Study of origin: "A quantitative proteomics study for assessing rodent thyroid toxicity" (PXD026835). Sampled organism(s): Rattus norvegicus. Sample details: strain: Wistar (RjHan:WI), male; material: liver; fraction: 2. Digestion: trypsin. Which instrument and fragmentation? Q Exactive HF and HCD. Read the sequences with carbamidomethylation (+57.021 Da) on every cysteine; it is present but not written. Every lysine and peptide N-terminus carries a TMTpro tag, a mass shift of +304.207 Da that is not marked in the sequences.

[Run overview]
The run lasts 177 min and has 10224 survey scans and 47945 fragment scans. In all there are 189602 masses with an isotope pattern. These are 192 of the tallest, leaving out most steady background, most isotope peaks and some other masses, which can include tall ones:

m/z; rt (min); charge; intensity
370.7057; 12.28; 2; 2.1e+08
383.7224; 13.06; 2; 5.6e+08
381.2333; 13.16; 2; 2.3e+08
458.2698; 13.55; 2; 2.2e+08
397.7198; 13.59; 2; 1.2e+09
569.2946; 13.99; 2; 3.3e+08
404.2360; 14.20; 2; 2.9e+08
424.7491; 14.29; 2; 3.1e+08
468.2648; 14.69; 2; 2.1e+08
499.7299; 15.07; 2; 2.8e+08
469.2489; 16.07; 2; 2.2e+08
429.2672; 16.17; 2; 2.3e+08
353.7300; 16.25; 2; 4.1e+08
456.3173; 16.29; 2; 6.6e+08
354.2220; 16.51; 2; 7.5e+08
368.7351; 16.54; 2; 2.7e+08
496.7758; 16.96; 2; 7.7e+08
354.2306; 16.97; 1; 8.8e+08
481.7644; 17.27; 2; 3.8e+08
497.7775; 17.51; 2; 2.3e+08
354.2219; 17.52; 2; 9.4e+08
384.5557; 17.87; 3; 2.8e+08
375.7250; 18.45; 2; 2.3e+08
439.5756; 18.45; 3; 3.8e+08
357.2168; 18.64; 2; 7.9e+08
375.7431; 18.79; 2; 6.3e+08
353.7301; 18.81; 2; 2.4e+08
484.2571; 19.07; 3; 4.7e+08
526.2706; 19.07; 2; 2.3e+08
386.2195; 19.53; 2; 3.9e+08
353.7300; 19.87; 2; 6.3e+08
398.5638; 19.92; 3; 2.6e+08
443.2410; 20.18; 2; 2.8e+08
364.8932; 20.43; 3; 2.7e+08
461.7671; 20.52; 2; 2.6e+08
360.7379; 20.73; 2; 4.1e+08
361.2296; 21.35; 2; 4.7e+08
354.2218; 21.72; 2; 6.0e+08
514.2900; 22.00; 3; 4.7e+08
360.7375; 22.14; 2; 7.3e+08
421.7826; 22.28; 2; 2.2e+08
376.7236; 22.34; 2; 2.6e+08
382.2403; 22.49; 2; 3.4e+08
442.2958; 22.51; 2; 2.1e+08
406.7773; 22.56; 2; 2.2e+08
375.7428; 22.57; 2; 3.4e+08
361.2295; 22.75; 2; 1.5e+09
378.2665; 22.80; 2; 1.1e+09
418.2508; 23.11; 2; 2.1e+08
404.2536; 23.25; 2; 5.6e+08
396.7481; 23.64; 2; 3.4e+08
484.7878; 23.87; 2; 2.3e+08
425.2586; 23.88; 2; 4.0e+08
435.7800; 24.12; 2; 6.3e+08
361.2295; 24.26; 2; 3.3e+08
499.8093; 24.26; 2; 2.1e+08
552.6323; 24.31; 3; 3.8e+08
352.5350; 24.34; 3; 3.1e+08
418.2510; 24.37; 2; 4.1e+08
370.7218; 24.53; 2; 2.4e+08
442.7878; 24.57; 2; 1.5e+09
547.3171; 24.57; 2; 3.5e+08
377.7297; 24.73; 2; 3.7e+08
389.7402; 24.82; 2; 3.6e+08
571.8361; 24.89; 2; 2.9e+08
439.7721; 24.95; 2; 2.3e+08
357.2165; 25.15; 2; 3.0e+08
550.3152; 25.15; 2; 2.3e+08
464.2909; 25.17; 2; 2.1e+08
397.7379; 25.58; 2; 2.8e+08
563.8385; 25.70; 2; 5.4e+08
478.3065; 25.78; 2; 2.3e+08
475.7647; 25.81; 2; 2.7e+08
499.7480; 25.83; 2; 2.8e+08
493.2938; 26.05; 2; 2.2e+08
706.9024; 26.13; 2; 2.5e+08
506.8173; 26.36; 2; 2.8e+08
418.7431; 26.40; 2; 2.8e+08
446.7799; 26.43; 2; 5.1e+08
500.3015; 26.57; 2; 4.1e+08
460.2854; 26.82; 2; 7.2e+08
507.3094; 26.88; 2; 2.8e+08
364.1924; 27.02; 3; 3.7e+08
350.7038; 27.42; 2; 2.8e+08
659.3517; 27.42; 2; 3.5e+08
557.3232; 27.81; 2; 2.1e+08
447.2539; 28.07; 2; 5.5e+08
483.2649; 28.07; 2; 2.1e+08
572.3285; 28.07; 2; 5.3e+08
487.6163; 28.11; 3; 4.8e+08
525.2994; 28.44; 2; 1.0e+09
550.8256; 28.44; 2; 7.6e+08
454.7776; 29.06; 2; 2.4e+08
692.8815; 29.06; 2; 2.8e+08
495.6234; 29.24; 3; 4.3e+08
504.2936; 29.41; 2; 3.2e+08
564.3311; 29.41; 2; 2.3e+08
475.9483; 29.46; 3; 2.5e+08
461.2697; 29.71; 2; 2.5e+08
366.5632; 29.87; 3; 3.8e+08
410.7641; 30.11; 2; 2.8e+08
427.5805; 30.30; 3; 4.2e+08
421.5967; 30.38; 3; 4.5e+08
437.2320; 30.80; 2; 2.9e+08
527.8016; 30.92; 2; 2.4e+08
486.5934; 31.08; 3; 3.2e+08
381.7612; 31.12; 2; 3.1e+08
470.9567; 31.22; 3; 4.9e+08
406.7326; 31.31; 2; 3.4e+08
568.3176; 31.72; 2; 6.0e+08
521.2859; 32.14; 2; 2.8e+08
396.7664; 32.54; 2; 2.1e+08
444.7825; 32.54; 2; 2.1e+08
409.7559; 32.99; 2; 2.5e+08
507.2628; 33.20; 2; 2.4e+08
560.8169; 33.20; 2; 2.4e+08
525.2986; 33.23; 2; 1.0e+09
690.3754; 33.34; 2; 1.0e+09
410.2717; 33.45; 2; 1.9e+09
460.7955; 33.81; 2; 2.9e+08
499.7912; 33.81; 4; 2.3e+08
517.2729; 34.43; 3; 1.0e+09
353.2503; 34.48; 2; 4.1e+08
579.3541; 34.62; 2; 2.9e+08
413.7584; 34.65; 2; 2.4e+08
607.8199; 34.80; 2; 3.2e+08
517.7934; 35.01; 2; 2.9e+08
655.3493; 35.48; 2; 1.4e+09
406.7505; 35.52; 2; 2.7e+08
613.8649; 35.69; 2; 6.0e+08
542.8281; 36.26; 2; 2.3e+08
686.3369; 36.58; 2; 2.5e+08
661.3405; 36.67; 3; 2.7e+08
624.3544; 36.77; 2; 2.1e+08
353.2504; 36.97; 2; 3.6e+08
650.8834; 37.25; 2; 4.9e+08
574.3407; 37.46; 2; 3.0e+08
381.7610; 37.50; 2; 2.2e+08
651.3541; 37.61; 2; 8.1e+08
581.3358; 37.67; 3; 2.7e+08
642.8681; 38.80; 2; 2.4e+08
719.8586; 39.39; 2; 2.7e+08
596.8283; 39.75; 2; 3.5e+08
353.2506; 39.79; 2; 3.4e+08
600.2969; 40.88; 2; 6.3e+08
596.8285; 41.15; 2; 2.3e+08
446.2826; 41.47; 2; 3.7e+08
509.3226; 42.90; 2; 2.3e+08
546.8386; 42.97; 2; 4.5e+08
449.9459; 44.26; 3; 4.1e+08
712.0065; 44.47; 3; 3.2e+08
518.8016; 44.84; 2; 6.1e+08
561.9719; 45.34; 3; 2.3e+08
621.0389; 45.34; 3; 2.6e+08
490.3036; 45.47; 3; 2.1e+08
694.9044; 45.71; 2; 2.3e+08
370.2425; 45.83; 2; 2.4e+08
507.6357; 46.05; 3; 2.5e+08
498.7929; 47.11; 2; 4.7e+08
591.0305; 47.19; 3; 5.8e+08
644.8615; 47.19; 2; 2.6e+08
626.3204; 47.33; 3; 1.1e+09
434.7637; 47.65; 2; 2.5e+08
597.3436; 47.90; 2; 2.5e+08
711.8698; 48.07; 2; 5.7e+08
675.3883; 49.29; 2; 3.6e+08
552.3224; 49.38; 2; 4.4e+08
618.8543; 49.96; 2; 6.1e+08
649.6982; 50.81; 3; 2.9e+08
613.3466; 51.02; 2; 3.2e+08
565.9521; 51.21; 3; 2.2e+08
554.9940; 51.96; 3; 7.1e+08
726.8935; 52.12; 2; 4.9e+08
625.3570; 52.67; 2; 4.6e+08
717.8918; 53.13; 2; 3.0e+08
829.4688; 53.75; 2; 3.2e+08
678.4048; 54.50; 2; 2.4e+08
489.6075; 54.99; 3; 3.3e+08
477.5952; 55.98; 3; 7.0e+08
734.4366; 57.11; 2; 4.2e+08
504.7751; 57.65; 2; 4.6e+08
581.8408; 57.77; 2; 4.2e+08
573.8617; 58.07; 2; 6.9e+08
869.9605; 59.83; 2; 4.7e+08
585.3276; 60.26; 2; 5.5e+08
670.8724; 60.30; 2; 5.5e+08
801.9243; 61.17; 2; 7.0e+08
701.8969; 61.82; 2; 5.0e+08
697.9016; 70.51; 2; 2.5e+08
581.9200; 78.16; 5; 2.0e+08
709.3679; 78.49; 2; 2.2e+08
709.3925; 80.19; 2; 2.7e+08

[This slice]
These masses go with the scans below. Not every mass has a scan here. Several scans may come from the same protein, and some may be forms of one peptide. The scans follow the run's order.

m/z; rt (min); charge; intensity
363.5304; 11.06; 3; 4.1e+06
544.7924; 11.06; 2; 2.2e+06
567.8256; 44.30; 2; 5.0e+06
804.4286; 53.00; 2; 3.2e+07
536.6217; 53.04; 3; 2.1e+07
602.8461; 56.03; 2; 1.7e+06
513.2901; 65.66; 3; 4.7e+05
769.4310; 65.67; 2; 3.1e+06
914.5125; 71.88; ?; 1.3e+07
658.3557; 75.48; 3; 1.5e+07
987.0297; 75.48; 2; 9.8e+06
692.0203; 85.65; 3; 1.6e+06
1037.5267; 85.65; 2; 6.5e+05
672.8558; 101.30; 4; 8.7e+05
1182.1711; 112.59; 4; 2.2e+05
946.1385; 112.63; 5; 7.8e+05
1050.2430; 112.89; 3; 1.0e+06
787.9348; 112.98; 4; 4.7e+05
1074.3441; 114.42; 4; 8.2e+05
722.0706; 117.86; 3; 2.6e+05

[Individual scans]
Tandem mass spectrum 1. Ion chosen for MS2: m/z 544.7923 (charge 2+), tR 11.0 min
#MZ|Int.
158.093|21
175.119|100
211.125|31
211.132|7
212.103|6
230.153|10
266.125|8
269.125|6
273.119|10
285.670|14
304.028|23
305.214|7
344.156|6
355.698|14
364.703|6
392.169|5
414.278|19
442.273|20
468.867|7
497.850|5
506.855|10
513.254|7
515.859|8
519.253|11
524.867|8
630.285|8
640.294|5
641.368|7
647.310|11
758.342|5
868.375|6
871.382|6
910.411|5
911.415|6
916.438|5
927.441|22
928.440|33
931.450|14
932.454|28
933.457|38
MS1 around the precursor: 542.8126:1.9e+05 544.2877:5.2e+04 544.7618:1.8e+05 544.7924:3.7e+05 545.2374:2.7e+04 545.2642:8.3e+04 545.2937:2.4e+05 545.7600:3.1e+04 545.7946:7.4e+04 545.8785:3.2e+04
Marked peaks: y1-NH3+ = 158.093, y1+ = 175.119, y2-NH3+ = 273.119, whole tag = 305.214, y3-NH3+ = 344.156, b4-H2O++ = 355.698, b4++ = 364.703, a1+ = 414.278, b1+ = 442.273, y5+ = 519.253, y6-NH3+ = 630.285, b3+ = 641.368, y6+ = 647.310
Candidate sequences:
1. HQASADR (prob. 85%)
Source protein: Acyl-CoA dehydrogenase family, member 10 (Acad10, A0ABZ3NNP8)

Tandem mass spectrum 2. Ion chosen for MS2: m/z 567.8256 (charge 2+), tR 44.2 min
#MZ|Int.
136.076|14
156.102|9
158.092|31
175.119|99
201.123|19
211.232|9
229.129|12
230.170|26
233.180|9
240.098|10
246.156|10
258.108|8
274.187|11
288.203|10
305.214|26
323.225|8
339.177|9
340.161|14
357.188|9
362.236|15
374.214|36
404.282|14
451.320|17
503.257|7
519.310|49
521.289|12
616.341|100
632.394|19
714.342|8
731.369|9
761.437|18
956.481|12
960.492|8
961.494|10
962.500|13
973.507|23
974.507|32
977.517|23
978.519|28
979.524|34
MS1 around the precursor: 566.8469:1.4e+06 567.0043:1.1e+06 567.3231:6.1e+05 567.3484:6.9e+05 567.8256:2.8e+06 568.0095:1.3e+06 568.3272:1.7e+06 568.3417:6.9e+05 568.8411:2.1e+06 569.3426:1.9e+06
Marked peaks: y1-NH3+ = 158.092, y1+ = 175.119, y2-NH3+ = 229.129, internal-EQ-H2O = 240.098, y2+ = 246.156, internal-EQ = 258.108, whole tag = 305.214, y3-NH3+ = 357.188, y3+ = 374.214, b1+ = 404.282, y4+ = 503.257, b2+ = 519.310, y5+ = 616.341, b3+ = 632.394, y6-NH3+ = 714.342, y6+ = 731.369, b4+ = 761.437
Candidate sequences:
1. VDIEQAR (prob. 99%)
Source protein: Acyl-CoA dehydrogenase family, member 10 (Acad10, A0ABZ3NNP8)

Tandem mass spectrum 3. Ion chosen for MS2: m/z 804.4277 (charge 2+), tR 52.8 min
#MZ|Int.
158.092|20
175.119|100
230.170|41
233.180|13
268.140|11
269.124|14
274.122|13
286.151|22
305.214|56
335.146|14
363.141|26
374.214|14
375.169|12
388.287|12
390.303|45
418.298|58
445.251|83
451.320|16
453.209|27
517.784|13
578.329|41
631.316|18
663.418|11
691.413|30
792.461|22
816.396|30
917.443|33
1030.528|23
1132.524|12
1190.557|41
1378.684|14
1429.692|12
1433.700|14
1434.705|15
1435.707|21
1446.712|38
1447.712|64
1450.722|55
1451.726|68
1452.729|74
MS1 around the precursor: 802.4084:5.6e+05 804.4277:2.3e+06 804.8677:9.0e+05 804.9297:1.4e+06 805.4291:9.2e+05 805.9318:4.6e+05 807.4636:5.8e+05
Marked peaks: y1-NH3+ = 158.092, y1+ = 175.119, internal-CL = 274.122, y2-NH3+ = 286.151, whole tag = 305.214, y3+ = 374.214, internal-CLT = 375.169, a1+ = 390.303, b1+ = 418.298, y4+ = 445.251, b2+ = 578.329, y6+ = 631.316, a3+ = 663.418, b3+ = 691.413, b4+ = 792.461, y8+ = 816.396, y9+ = 917.443, y10+ = 1030.528, y11+ = 1190.557
Candidate sequences:
1. LCLTGQGEAAQR (prob. 99%)
Source protein: 4-hydroxy-2-oxoglutarate aldolase, mitochondrial (Hoga1, A6JHA2)

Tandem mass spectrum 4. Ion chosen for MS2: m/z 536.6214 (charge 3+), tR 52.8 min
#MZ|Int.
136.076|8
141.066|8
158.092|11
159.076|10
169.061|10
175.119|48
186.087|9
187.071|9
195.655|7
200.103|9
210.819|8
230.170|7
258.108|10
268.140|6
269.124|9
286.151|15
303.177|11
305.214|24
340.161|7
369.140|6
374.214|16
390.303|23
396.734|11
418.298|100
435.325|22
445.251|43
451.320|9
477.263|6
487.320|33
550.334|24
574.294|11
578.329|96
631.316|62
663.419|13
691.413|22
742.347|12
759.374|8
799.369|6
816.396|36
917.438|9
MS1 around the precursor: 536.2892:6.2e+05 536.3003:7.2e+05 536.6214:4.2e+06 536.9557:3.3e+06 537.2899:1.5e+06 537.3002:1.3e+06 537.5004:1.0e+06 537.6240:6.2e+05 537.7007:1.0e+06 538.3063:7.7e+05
The same neutral mass as scan 3, in a different charge state and at about the same time. Recurring here: that scan's b2+, b3+, y1+, y3+, y4+, y6+, y8+ and y9+.
Marked peaks: internal-TG-H2O = 141.066, y1-NH3+ = 158.092, internal-TG = 159.076, internal-GE-H2O = 169.061, y1+ = 175.119, internal-GQ = 186.087, internal-GE = 187.071, internal-AQ = 200.103, internal-GEA = 258.108, y2-NH3+ = 286.151, y2+ = 303.177, whole tag = 305.214, y3+ = 374.214, a1+ = 390.303, b1+ = 418.298, y4+ = 445.251, a2+ = 550.334, y5+ = 574.294, b2+ = 578.329, y6+ = 631.316, a3+ = 663.419, b3+ = 691.413, y7-NH3+ = 742.347, y7+ = 759.374, y8-NH3+ = 799.369, y8+ = 816.396, y9+ = 917.438
Candidate sequences:
1. LCLTGQGEAAQR (prob. 99%)
Source protein: 4-hydroxy-2-oxoglutarate aldolase, mitochondrial (Hoga1, A6JHA2)

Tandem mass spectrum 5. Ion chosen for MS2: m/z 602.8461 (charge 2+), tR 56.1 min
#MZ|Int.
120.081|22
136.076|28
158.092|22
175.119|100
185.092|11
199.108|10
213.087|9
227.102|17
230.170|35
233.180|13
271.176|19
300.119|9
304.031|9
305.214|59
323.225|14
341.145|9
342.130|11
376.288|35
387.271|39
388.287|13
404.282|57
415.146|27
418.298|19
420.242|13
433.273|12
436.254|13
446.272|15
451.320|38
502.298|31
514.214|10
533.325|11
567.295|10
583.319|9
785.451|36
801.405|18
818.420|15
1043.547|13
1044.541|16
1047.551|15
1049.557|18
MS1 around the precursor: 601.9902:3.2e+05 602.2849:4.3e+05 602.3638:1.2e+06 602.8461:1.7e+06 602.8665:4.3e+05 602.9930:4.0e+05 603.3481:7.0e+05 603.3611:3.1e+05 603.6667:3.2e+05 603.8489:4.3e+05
Marked peaks: y1-NH3+ = 158.092, y1+ = 175.119, y2-NH3+ = 271.176, internal-PSD = 300.119, whole tag = 305.214, a1+ = 376.288, y3+ = 387.271, b1+ = 404.282, internal-PSDD = 415.146, y4+ = 502.298, internal-PSDDV = 514.214, y7+ = 801.405, b5+ = 818.420
Candidate sequences:
1. VPSDDVLR (prob. 80%)
Source protein: Interferon-induced, double-stranded RNA-activated protein kinase (Eif2ak2, Q63184), if the peptide is right

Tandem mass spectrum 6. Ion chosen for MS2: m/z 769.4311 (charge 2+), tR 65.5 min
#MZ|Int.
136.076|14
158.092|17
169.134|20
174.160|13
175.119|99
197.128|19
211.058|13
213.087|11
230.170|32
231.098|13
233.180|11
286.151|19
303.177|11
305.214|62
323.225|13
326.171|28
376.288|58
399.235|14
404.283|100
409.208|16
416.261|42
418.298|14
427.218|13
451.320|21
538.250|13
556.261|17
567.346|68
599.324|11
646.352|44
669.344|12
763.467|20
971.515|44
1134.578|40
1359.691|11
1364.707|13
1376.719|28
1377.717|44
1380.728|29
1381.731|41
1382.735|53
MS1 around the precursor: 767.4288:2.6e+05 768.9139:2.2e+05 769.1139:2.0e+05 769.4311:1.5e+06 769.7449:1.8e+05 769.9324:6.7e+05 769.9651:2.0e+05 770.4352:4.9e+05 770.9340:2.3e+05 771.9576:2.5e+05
Marked peaks: immonium Y = 136.076, y1-NH3+ = 158.092, internal-PV-CO = 169.134, y1+ = 175.119, internal-PV = 197.128, internal-ET-H2O = 213.087, internal-ET = 231.098, y2-NH3+ = 286.151, y2+ = 303.177, whole tag = 305.214, internal-PVE = 326.171, a1+ = 376.288, y3-NH3+ = 399.235, b1+ = 404.283, y3+ = 416.261, internal-PVET = 427.218, internal-PVETE = 556.261, b2+ = 567.346, y5+ = 646.352, internal-PVETEL = 669.344, b4+ = 763.467, y8+ = 971.515, y9+ = 1134.578
Candidate sequences:
1. VYPVETELQR (prob. 99%)
Source protein: Acyl-CoA dehydrogenase family, member 10 (Acad10, A0ABZ3NNP8)

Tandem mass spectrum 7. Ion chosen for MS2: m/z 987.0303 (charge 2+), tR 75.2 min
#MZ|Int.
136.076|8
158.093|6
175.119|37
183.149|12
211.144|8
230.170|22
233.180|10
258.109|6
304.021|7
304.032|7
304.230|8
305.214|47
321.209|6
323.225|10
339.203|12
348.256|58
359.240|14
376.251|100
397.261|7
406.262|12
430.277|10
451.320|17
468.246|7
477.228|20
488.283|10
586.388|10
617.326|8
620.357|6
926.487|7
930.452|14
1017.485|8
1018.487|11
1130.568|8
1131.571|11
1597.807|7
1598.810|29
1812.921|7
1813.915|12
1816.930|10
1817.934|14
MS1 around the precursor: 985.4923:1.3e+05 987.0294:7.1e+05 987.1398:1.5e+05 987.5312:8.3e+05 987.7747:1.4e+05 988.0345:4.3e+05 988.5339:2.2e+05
Marked peaks: y1-NH3+ = 158.093, y1+ = 175.119, internal-PL-CO = 183.149, internal-PL = 211.144, internal-QE = 258.109, whole tag = 305.214, internal-PLQ = 339.203, a1+ = 348.256, y3+ = 359.240, b1+ = 376.251, internal-PLQE = 468.246, y4+ = 488.283, b3+ = 586.388, y5+ = 617.326, y8+ = 930.452, y9+ = 1017.485, y10+ = 1130.568, y14+ = 1597.807
Candidate sequences:
1. APLQELSPSEEEALR (prob. 99%)
Source protein: 4-hydroxy-2-oxoglutarate aldolase, mitochondrial (Hoga1, A6JHA2)

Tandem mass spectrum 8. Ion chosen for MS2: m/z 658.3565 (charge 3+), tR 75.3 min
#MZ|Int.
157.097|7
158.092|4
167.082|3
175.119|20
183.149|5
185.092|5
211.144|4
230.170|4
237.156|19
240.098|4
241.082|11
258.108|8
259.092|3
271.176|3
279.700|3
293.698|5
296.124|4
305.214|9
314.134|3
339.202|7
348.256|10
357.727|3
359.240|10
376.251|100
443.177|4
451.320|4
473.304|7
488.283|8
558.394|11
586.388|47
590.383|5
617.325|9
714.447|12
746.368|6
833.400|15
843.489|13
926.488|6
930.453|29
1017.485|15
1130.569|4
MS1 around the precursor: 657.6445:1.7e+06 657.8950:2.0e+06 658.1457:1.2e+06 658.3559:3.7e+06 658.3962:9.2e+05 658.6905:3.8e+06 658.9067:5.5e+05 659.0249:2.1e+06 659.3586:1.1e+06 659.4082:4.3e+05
The same neutral mass as scan 7, at another charge and at about the same time. Recurring here: that scan's b3+, y1+, y3+, y4+, y5+, y8+, y9+ and y10+.
Marked peaks: internal-SP-CO = 157.097, y1-NH3+ = 158.092, internal-SP-H2O = 167.082, y1+ = 175.119, internal-PL-CO = 183.149, internal-SP = 185.092, internal-PL = 211.144, internal-QE-H2O = 240.098, internal-EE-H2O = 241.082, internal-QE = 258.108, internal-EE = 259.092, y2-NH3+ = 271.176, internal-PSE-H2O = 296.124, whole tag = 305.214, internal-PSE = 314.134, internal-PLQ = 339.202, a1+ = 348.256, y3+ = 359.240, b1+ = 376.251, internal-PSEE = 443.177, b2+ = 473.304, y4+ = 488.283, a3+ = 558.394, b3+ = 586.388, y5+ = 617.325, b4+ = 714.447, y6+ = 746.368, y7+ = 833.400, b5+ = 843.489, y8+ = 930.453, y9+ = 1017.485, y10+ = 1130.569
Candidate sequences:
1. APLQELSPSEEEALR (prob. 99%)
Source protein: 4-hydroxy-2-oxoglutarate aldolase, mitochondrial (Hoga1, A6JHA2)

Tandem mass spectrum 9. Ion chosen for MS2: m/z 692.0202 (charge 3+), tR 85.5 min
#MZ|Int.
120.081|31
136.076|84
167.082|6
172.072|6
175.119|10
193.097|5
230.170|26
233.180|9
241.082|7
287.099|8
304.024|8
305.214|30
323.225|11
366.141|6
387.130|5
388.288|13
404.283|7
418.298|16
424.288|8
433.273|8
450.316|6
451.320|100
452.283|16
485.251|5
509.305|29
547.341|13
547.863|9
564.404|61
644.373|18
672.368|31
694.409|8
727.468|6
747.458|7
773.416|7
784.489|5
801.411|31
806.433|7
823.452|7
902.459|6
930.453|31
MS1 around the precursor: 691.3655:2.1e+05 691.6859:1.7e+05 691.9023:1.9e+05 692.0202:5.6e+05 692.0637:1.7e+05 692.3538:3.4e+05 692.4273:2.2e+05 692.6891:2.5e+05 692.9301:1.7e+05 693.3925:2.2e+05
Marked peaks: immonium F = 120.081, immonium Y = 136.076, internal-NG = 172.072, internal-DNG = 287.099, whole tag = 305.214, a1+ = 424.288, y1+ = 451.320, b1+ = 452.283, b2+ = 509.305, y2+ = 564.404, a3+ = 644.373, b3+ = 672.368, y3+ = 727.468, a4+ = 773.416, y4+ = 784.489, b4+ = 801.411, a5+ = 902.459, b5+ = 930.453
Candidate sequences:
1. FGYEEMDNGYLK (prob. 99%)
Source protein: Peroxisomal acyl-coenzyme A oxidase 1 (Acox1, P07872)

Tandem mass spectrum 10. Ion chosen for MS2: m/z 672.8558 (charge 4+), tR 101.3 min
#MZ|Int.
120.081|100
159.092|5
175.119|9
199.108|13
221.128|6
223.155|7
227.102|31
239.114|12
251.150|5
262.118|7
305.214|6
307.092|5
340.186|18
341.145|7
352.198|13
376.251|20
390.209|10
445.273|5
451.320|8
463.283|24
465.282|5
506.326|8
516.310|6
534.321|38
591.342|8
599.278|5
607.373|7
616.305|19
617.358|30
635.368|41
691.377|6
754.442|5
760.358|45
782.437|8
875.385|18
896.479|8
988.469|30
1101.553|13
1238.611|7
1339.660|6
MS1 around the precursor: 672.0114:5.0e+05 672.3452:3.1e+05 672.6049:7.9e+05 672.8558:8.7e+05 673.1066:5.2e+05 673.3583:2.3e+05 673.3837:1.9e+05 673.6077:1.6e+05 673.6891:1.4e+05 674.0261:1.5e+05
Marked peaks: immonium F = 120.081, y1+ = 175.119, internal-PE-CO = 199.108, internal-HI-CO = 223.155, internal-PE = 227.102, internal-TH = 239.114, internal-HI = 251.150, internal-FN = 262.118, whole tag = 305.214, internal-PEL = 340.186, internal-NPE = 341.145, internal-ITH = 352.198, b1+ = 376.251, y3+ = 390.209, b2-H2O+ = 445.273, b2+ = 463.283, internal-LITH = 465.282, a3+ = 506.326, b3-H2O+ = 516.310, b3+ = 534.321, y5-NH3+ = 599.278, a4+ = 607.373, y5+ = 616.305, b4-H2O+ = 617.358, b4+ = 635.368, internal-PELITH = 691.377, a5+ = 754.442, y7+ = 760.358, b5+ = 782.437, y8+ = 875.385, b6+ = 896.479, y9+ = 988.469, y10+ = 1101.553, y11+ = 1238.611, y12+ = 1339.660
Candidate sequences:
1. ASATFNPELITHILDGSPENTR selected as M+1 (prob. 99%)
Source protein: Peroxisomal acyl-coenzyme A oxidase 1 (Acox1, P07872)

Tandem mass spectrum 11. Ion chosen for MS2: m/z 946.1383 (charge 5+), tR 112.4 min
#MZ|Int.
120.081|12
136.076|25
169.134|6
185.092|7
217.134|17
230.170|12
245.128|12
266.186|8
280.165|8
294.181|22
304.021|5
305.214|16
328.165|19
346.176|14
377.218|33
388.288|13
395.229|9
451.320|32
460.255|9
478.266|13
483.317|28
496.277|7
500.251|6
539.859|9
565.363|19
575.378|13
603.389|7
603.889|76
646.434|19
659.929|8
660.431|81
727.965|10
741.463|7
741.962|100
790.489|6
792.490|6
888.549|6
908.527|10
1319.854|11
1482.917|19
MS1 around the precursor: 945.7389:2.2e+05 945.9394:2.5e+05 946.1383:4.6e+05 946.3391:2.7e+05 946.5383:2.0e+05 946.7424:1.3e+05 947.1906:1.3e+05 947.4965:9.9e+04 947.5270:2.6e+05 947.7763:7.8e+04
Marked peaks: immonium F = 120.081, immonium Y = 136.076, internal-PF-CO = 217.134, internal-PF = 245.128, internal-PPV = 294.181, whole tag = 305.214, internal-TPF-H2O = 328.165, internal-TPF = 346.176, internal-PPVT = 395.229, y1+ = 451.320, b3++ = 483.317, internal-PPVTT = 496.277, b4++ = 539.859, y2+ = 565.363, b5++ = 575.378, b6++ = 603.889, b7++ = 660.431, b8++ = 741.962, b9++ = 790.489, y4+ = 792.490, b11++ = 888.549, y10++ = 908.527, b7+ = 1319.854, b8+ = 1482.917
Candidate sequences:
1. KIDIAGIYPPVTTPFTATAEVDYGKLEENLNK selected as M+2 (prob. 90%)
Source protein: 4-hydroxy-2-oxoglutarate aldolase, mitochondrial (Hoga1, A6JHA2)

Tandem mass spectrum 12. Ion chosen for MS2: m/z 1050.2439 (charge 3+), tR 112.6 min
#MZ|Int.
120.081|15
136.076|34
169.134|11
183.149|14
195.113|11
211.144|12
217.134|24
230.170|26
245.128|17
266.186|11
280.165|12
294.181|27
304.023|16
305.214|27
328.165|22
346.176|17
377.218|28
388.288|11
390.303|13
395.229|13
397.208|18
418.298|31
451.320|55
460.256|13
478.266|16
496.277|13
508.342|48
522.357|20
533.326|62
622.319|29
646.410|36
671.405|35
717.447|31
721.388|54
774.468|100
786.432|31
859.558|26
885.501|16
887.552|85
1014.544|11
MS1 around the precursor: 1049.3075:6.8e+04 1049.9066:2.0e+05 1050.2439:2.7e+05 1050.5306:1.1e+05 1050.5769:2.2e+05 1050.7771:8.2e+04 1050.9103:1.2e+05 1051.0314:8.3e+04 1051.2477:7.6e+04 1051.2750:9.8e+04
Marked peaks: immonium F = 120.081, immonium Y = 136.076, internal-PP = 195.113, internal-PF-CO = 217.134, internal-PF = 245.128, internal-PPV = 294.181, whole tag = 305.214, internal-TPF-H2O = 328.165, internal-TPF = 346.176, a1+ = 390.303, internal-PPVT = 395.229, b1+ = 418.298, y1+ = 451.320, internal-PPVTT = 496.277, y2+ = 508.342, b2+ = 533.326, b3+ = 646.410, y3+ = 671.405, b4+ = 717.447, b5+ = 774.468, y4+ = 786.432, a6+ = 859.558, y5+ = 885.501, b6+ = 887.552, y6+ = 1014.544
Candidate sequences:
1. IDIAGIYPPVTTPFTATAEVDYGK selected as M+1 (prob. 99%)
Source protein: 4-hydroxy-2-oxoglutarate aldolase, mitochondrial (Hoga1, A6JHA2)

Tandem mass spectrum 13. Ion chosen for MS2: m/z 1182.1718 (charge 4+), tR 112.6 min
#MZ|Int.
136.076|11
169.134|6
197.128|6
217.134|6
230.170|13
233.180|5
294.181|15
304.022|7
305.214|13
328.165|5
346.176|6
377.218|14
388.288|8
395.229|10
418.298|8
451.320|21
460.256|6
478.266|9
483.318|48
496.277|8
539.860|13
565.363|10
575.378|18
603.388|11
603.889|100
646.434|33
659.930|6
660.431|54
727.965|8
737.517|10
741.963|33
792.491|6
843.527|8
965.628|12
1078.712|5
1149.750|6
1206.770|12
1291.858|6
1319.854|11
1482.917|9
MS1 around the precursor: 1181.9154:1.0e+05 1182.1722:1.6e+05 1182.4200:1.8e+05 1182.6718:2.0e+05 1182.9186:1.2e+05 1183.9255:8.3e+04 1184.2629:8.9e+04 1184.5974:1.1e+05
Marked peaks: immonium Y = 136.076, internal-PV-CO = 169.134, internal-PV = 197.128, internal-PPV = 294.181, whole tag = 305.214, internal-TPF-H2O = 328.165, internal-TPF = 346.176, internal-PPVT = 395.229, y1+ = 451.320, b3++ = 483.318, internal-PPVTT = 496.277, b4++ = 539.860, y2+ = 565.363, b5++ = 575.378, b6++ = 603.889, b7++ = 660.431, b1+ = 737.517, b8++ = 741.963, y4+ = 792.491, b3+ = 965.628, b4+ = 1078.712, b5+ = 1149.750, b6+ = 1206.770, a7+ = 1291.858, b7+ = 1319.854, b8+ = 1482.917
Candidate sequences:
1. KIDIAGIYPPVTTPFTATAEVDYGKLEENLNK selected as M+1 (prob. 90%)
Source protein: 4-hydroxy-2-oxoglutarate aldolase, mitochondrial (Hoga1, A6JHA2)

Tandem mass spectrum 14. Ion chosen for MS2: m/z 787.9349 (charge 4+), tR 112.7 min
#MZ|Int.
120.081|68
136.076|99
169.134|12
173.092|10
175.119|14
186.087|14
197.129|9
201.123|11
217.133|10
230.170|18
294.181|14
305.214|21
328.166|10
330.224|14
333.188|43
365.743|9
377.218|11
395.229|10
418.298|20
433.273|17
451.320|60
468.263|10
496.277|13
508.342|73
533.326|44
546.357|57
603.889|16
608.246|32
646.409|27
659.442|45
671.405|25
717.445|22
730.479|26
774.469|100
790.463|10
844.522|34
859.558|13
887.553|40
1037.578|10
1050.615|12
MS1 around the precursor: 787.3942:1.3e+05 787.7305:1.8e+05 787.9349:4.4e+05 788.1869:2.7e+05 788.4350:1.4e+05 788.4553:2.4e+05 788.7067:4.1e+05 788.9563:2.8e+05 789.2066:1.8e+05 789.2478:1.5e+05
Marked peaks: immonium F = 120.081, immonium Y = 136.076, internal-PV-CO = 169.134, internal-TA = 173.092, internal-PV = 197.129, internal-VT = 201.123, internal-PPV = 294.181, whole tag = 305.214, internal-PPVT = 395.229, b1+ = 418.298, y1+ = 451.320, internal-PPVTT = 496.277, y2+ = 508.342, b2+ = 533.326, b3+ = 646.409, y3+ = 671.405, b4+ = 717.445, b5+ = 774.469, a6+ = 859.558, b6+ = 887.553, b7+ = 1050.615
Candidate sequences:
1. IDIAGIYPPVTTPFTATAEVDYGK selected as M+1 (prob. 90%)
Source protein: 4-hydroxy-2-oxoglutarate aldolase, mitochondrial (Hoga1, A6JHA2)

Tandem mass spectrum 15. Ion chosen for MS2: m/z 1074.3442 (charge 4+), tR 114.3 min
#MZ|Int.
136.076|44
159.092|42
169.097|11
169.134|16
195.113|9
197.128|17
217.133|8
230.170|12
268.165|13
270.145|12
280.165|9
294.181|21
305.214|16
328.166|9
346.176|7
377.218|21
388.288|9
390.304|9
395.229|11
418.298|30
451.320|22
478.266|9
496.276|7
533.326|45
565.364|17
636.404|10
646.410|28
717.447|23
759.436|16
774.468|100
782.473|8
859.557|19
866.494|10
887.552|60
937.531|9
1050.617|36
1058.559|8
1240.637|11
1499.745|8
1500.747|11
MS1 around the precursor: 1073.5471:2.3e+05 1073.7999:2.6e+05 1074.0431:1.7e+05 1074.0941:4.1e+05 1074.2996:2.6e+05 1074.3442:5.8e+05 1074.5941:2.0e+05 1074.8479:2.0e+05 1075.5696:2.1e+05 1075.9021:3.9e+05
Marked peaks: immonium Y = 136.076, internal-PV-CO = 169.134, internal-PP = 195.113, internal-PV = 197.128, internal-PPV = 294.181, whole tag = 305.214, internal-TPF-H2O = 328.166, internal-TPF = 346.176, a1+ = 390.304, internal-PPVT = 395.229, b1+ = 418.298, y1+ = 451.320, internal-PPVTT = 496.276, b2+ = 533.326, y2+ = 565.364, b3+ = 646.410, b4+ = 717.447, b5+ = 774.468, a6+ = 859.557, b6+ = 887.552, b7+ = 1050.617
Candidate sequences:
1. IDIAGIYPPVTTPFTATAEVDYGKLEENLNK selected as M+2 (prob. 85%)
Source protein: 4-hydroxy-2-oxoglutarate aldolase, mitochondrial (Hoga1, A6JHA2)

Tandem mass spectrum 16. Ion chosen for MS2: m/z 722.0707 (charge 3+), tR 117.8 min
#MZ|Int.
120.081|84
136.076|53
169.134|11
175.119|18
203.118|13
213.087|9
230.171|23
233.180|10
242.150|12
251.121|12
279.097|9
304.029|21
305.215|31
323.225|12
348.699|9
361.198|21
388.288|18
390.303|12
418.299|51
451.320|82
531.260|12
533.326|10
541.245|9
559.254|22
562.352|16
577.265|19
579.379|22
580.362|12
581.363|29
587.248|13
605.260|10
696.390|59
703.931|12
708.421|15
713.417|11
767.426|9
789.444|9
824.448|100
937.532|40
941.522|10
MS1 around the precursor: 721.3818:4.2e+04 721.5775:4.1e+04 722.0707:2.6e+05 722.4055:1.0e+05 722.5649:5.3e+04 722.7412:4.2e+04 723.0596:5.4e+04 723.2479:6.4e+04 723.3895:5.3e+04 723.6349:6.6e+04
Marked peaks: immonium F = 120.081, immonium Y = 136.076, internal-QL = 242.150, internal-YD = 279.097, whole tag = 305.215, a1+ = 390.303, b1+ = 418.299, y1+ = 451.320, y2-NH3+ = 562.352, y2+ = 579.379, b2+ = 581.363, b3+ = 696.390, y3+ = 708.421, b4+ = 824.448, b5+ = 937.532
Candidate sequences:
1. LYDQLLQFMEQK (prob. 99%)
Source protein: Acyl-CoA dehydrogenase family, member 10 (Acad10, A0ABZ3NNP8)

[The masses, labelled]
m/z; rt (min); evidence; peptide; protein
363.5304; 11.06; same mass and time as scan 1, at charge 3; HQASADR; Acad10
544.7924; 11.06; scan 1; HQASADR; Acad10
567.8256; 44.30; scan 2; VDIEQAR; Acad10
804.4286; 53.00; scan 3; LCLTGQGEAAQR; Hoga1
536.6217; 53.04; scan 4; LCLTGQGEAAQR; Hoga1
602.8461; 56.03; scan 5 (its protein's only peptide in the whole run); VPSDDVLR (uncertain); Eif2ak2, if the peptide is right (rests on one peptide)
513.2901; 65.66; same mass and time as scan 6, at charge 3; VYPVETELQR; Acad10
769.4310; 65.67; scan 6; VYPVETELQR; Acad10
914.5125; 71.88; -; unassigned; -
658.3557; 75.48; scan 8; APLQELSPSEEEALR; Hoga1
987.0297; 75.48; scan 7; APLQELSPSEEEALR; Hoga1
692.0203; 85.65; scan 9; FGYEEMDNGYLK; Acox1
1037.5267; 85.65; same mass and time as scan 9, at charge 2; FGYEEMDNGYLK; Acox1
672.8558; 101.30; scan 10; ASATFNPELITHILDGSPENTR selected as M+1; Acox1
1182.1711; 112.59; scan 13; KIDIAGIYPPVTTPFTATAEVDYGKLEENLNK selected as M+1; Hoga1
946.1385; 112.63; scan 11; KIDIAGIYPPVTTPFTATAEVDYGKLEENLNK selected as M+2; Hoga1
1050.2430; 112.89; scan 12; IDIAGIYPPVTTPFTATAEVDYGK selected as M+1; Hoga1
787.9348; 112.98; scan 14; IDIAGIYPPVTTPFTATAEVDYGK selected as M+1; Hoga1
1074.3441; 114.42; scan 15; IDIAGIYPPVTTPFTATAEVDYGKLEENLNK selected as M+2; Hoga1
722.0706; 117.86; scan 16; LYDQLLQFMEQK; Acad10

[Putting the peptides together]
- Scans 1, 2, 6 and 16: 4 peptides of Acyl-CoA dehydrogenase family, member 10 (Acad10, A0ABZ3NNP8). These scans cover residues 666-694 and 965-971 of its 1100 residues.
- Scans 3, 4, 7, 8, 11, 12, 13, 14 and 15: 5 peptides of 4-hydroxy-2-oxoglutarate aldolase, mitochondrial (Hoga1, A6JHA2). These scans cover residues 26-57, 250-261 and 298-312 of its 321 residues.
- Scans 9 and 10: 2 peptides of Peroxisomal acyl-coenzyme A oxidase 1 (Acox1, P07872). These scans cover residues 10-31 and 230-241 of its 661 residues.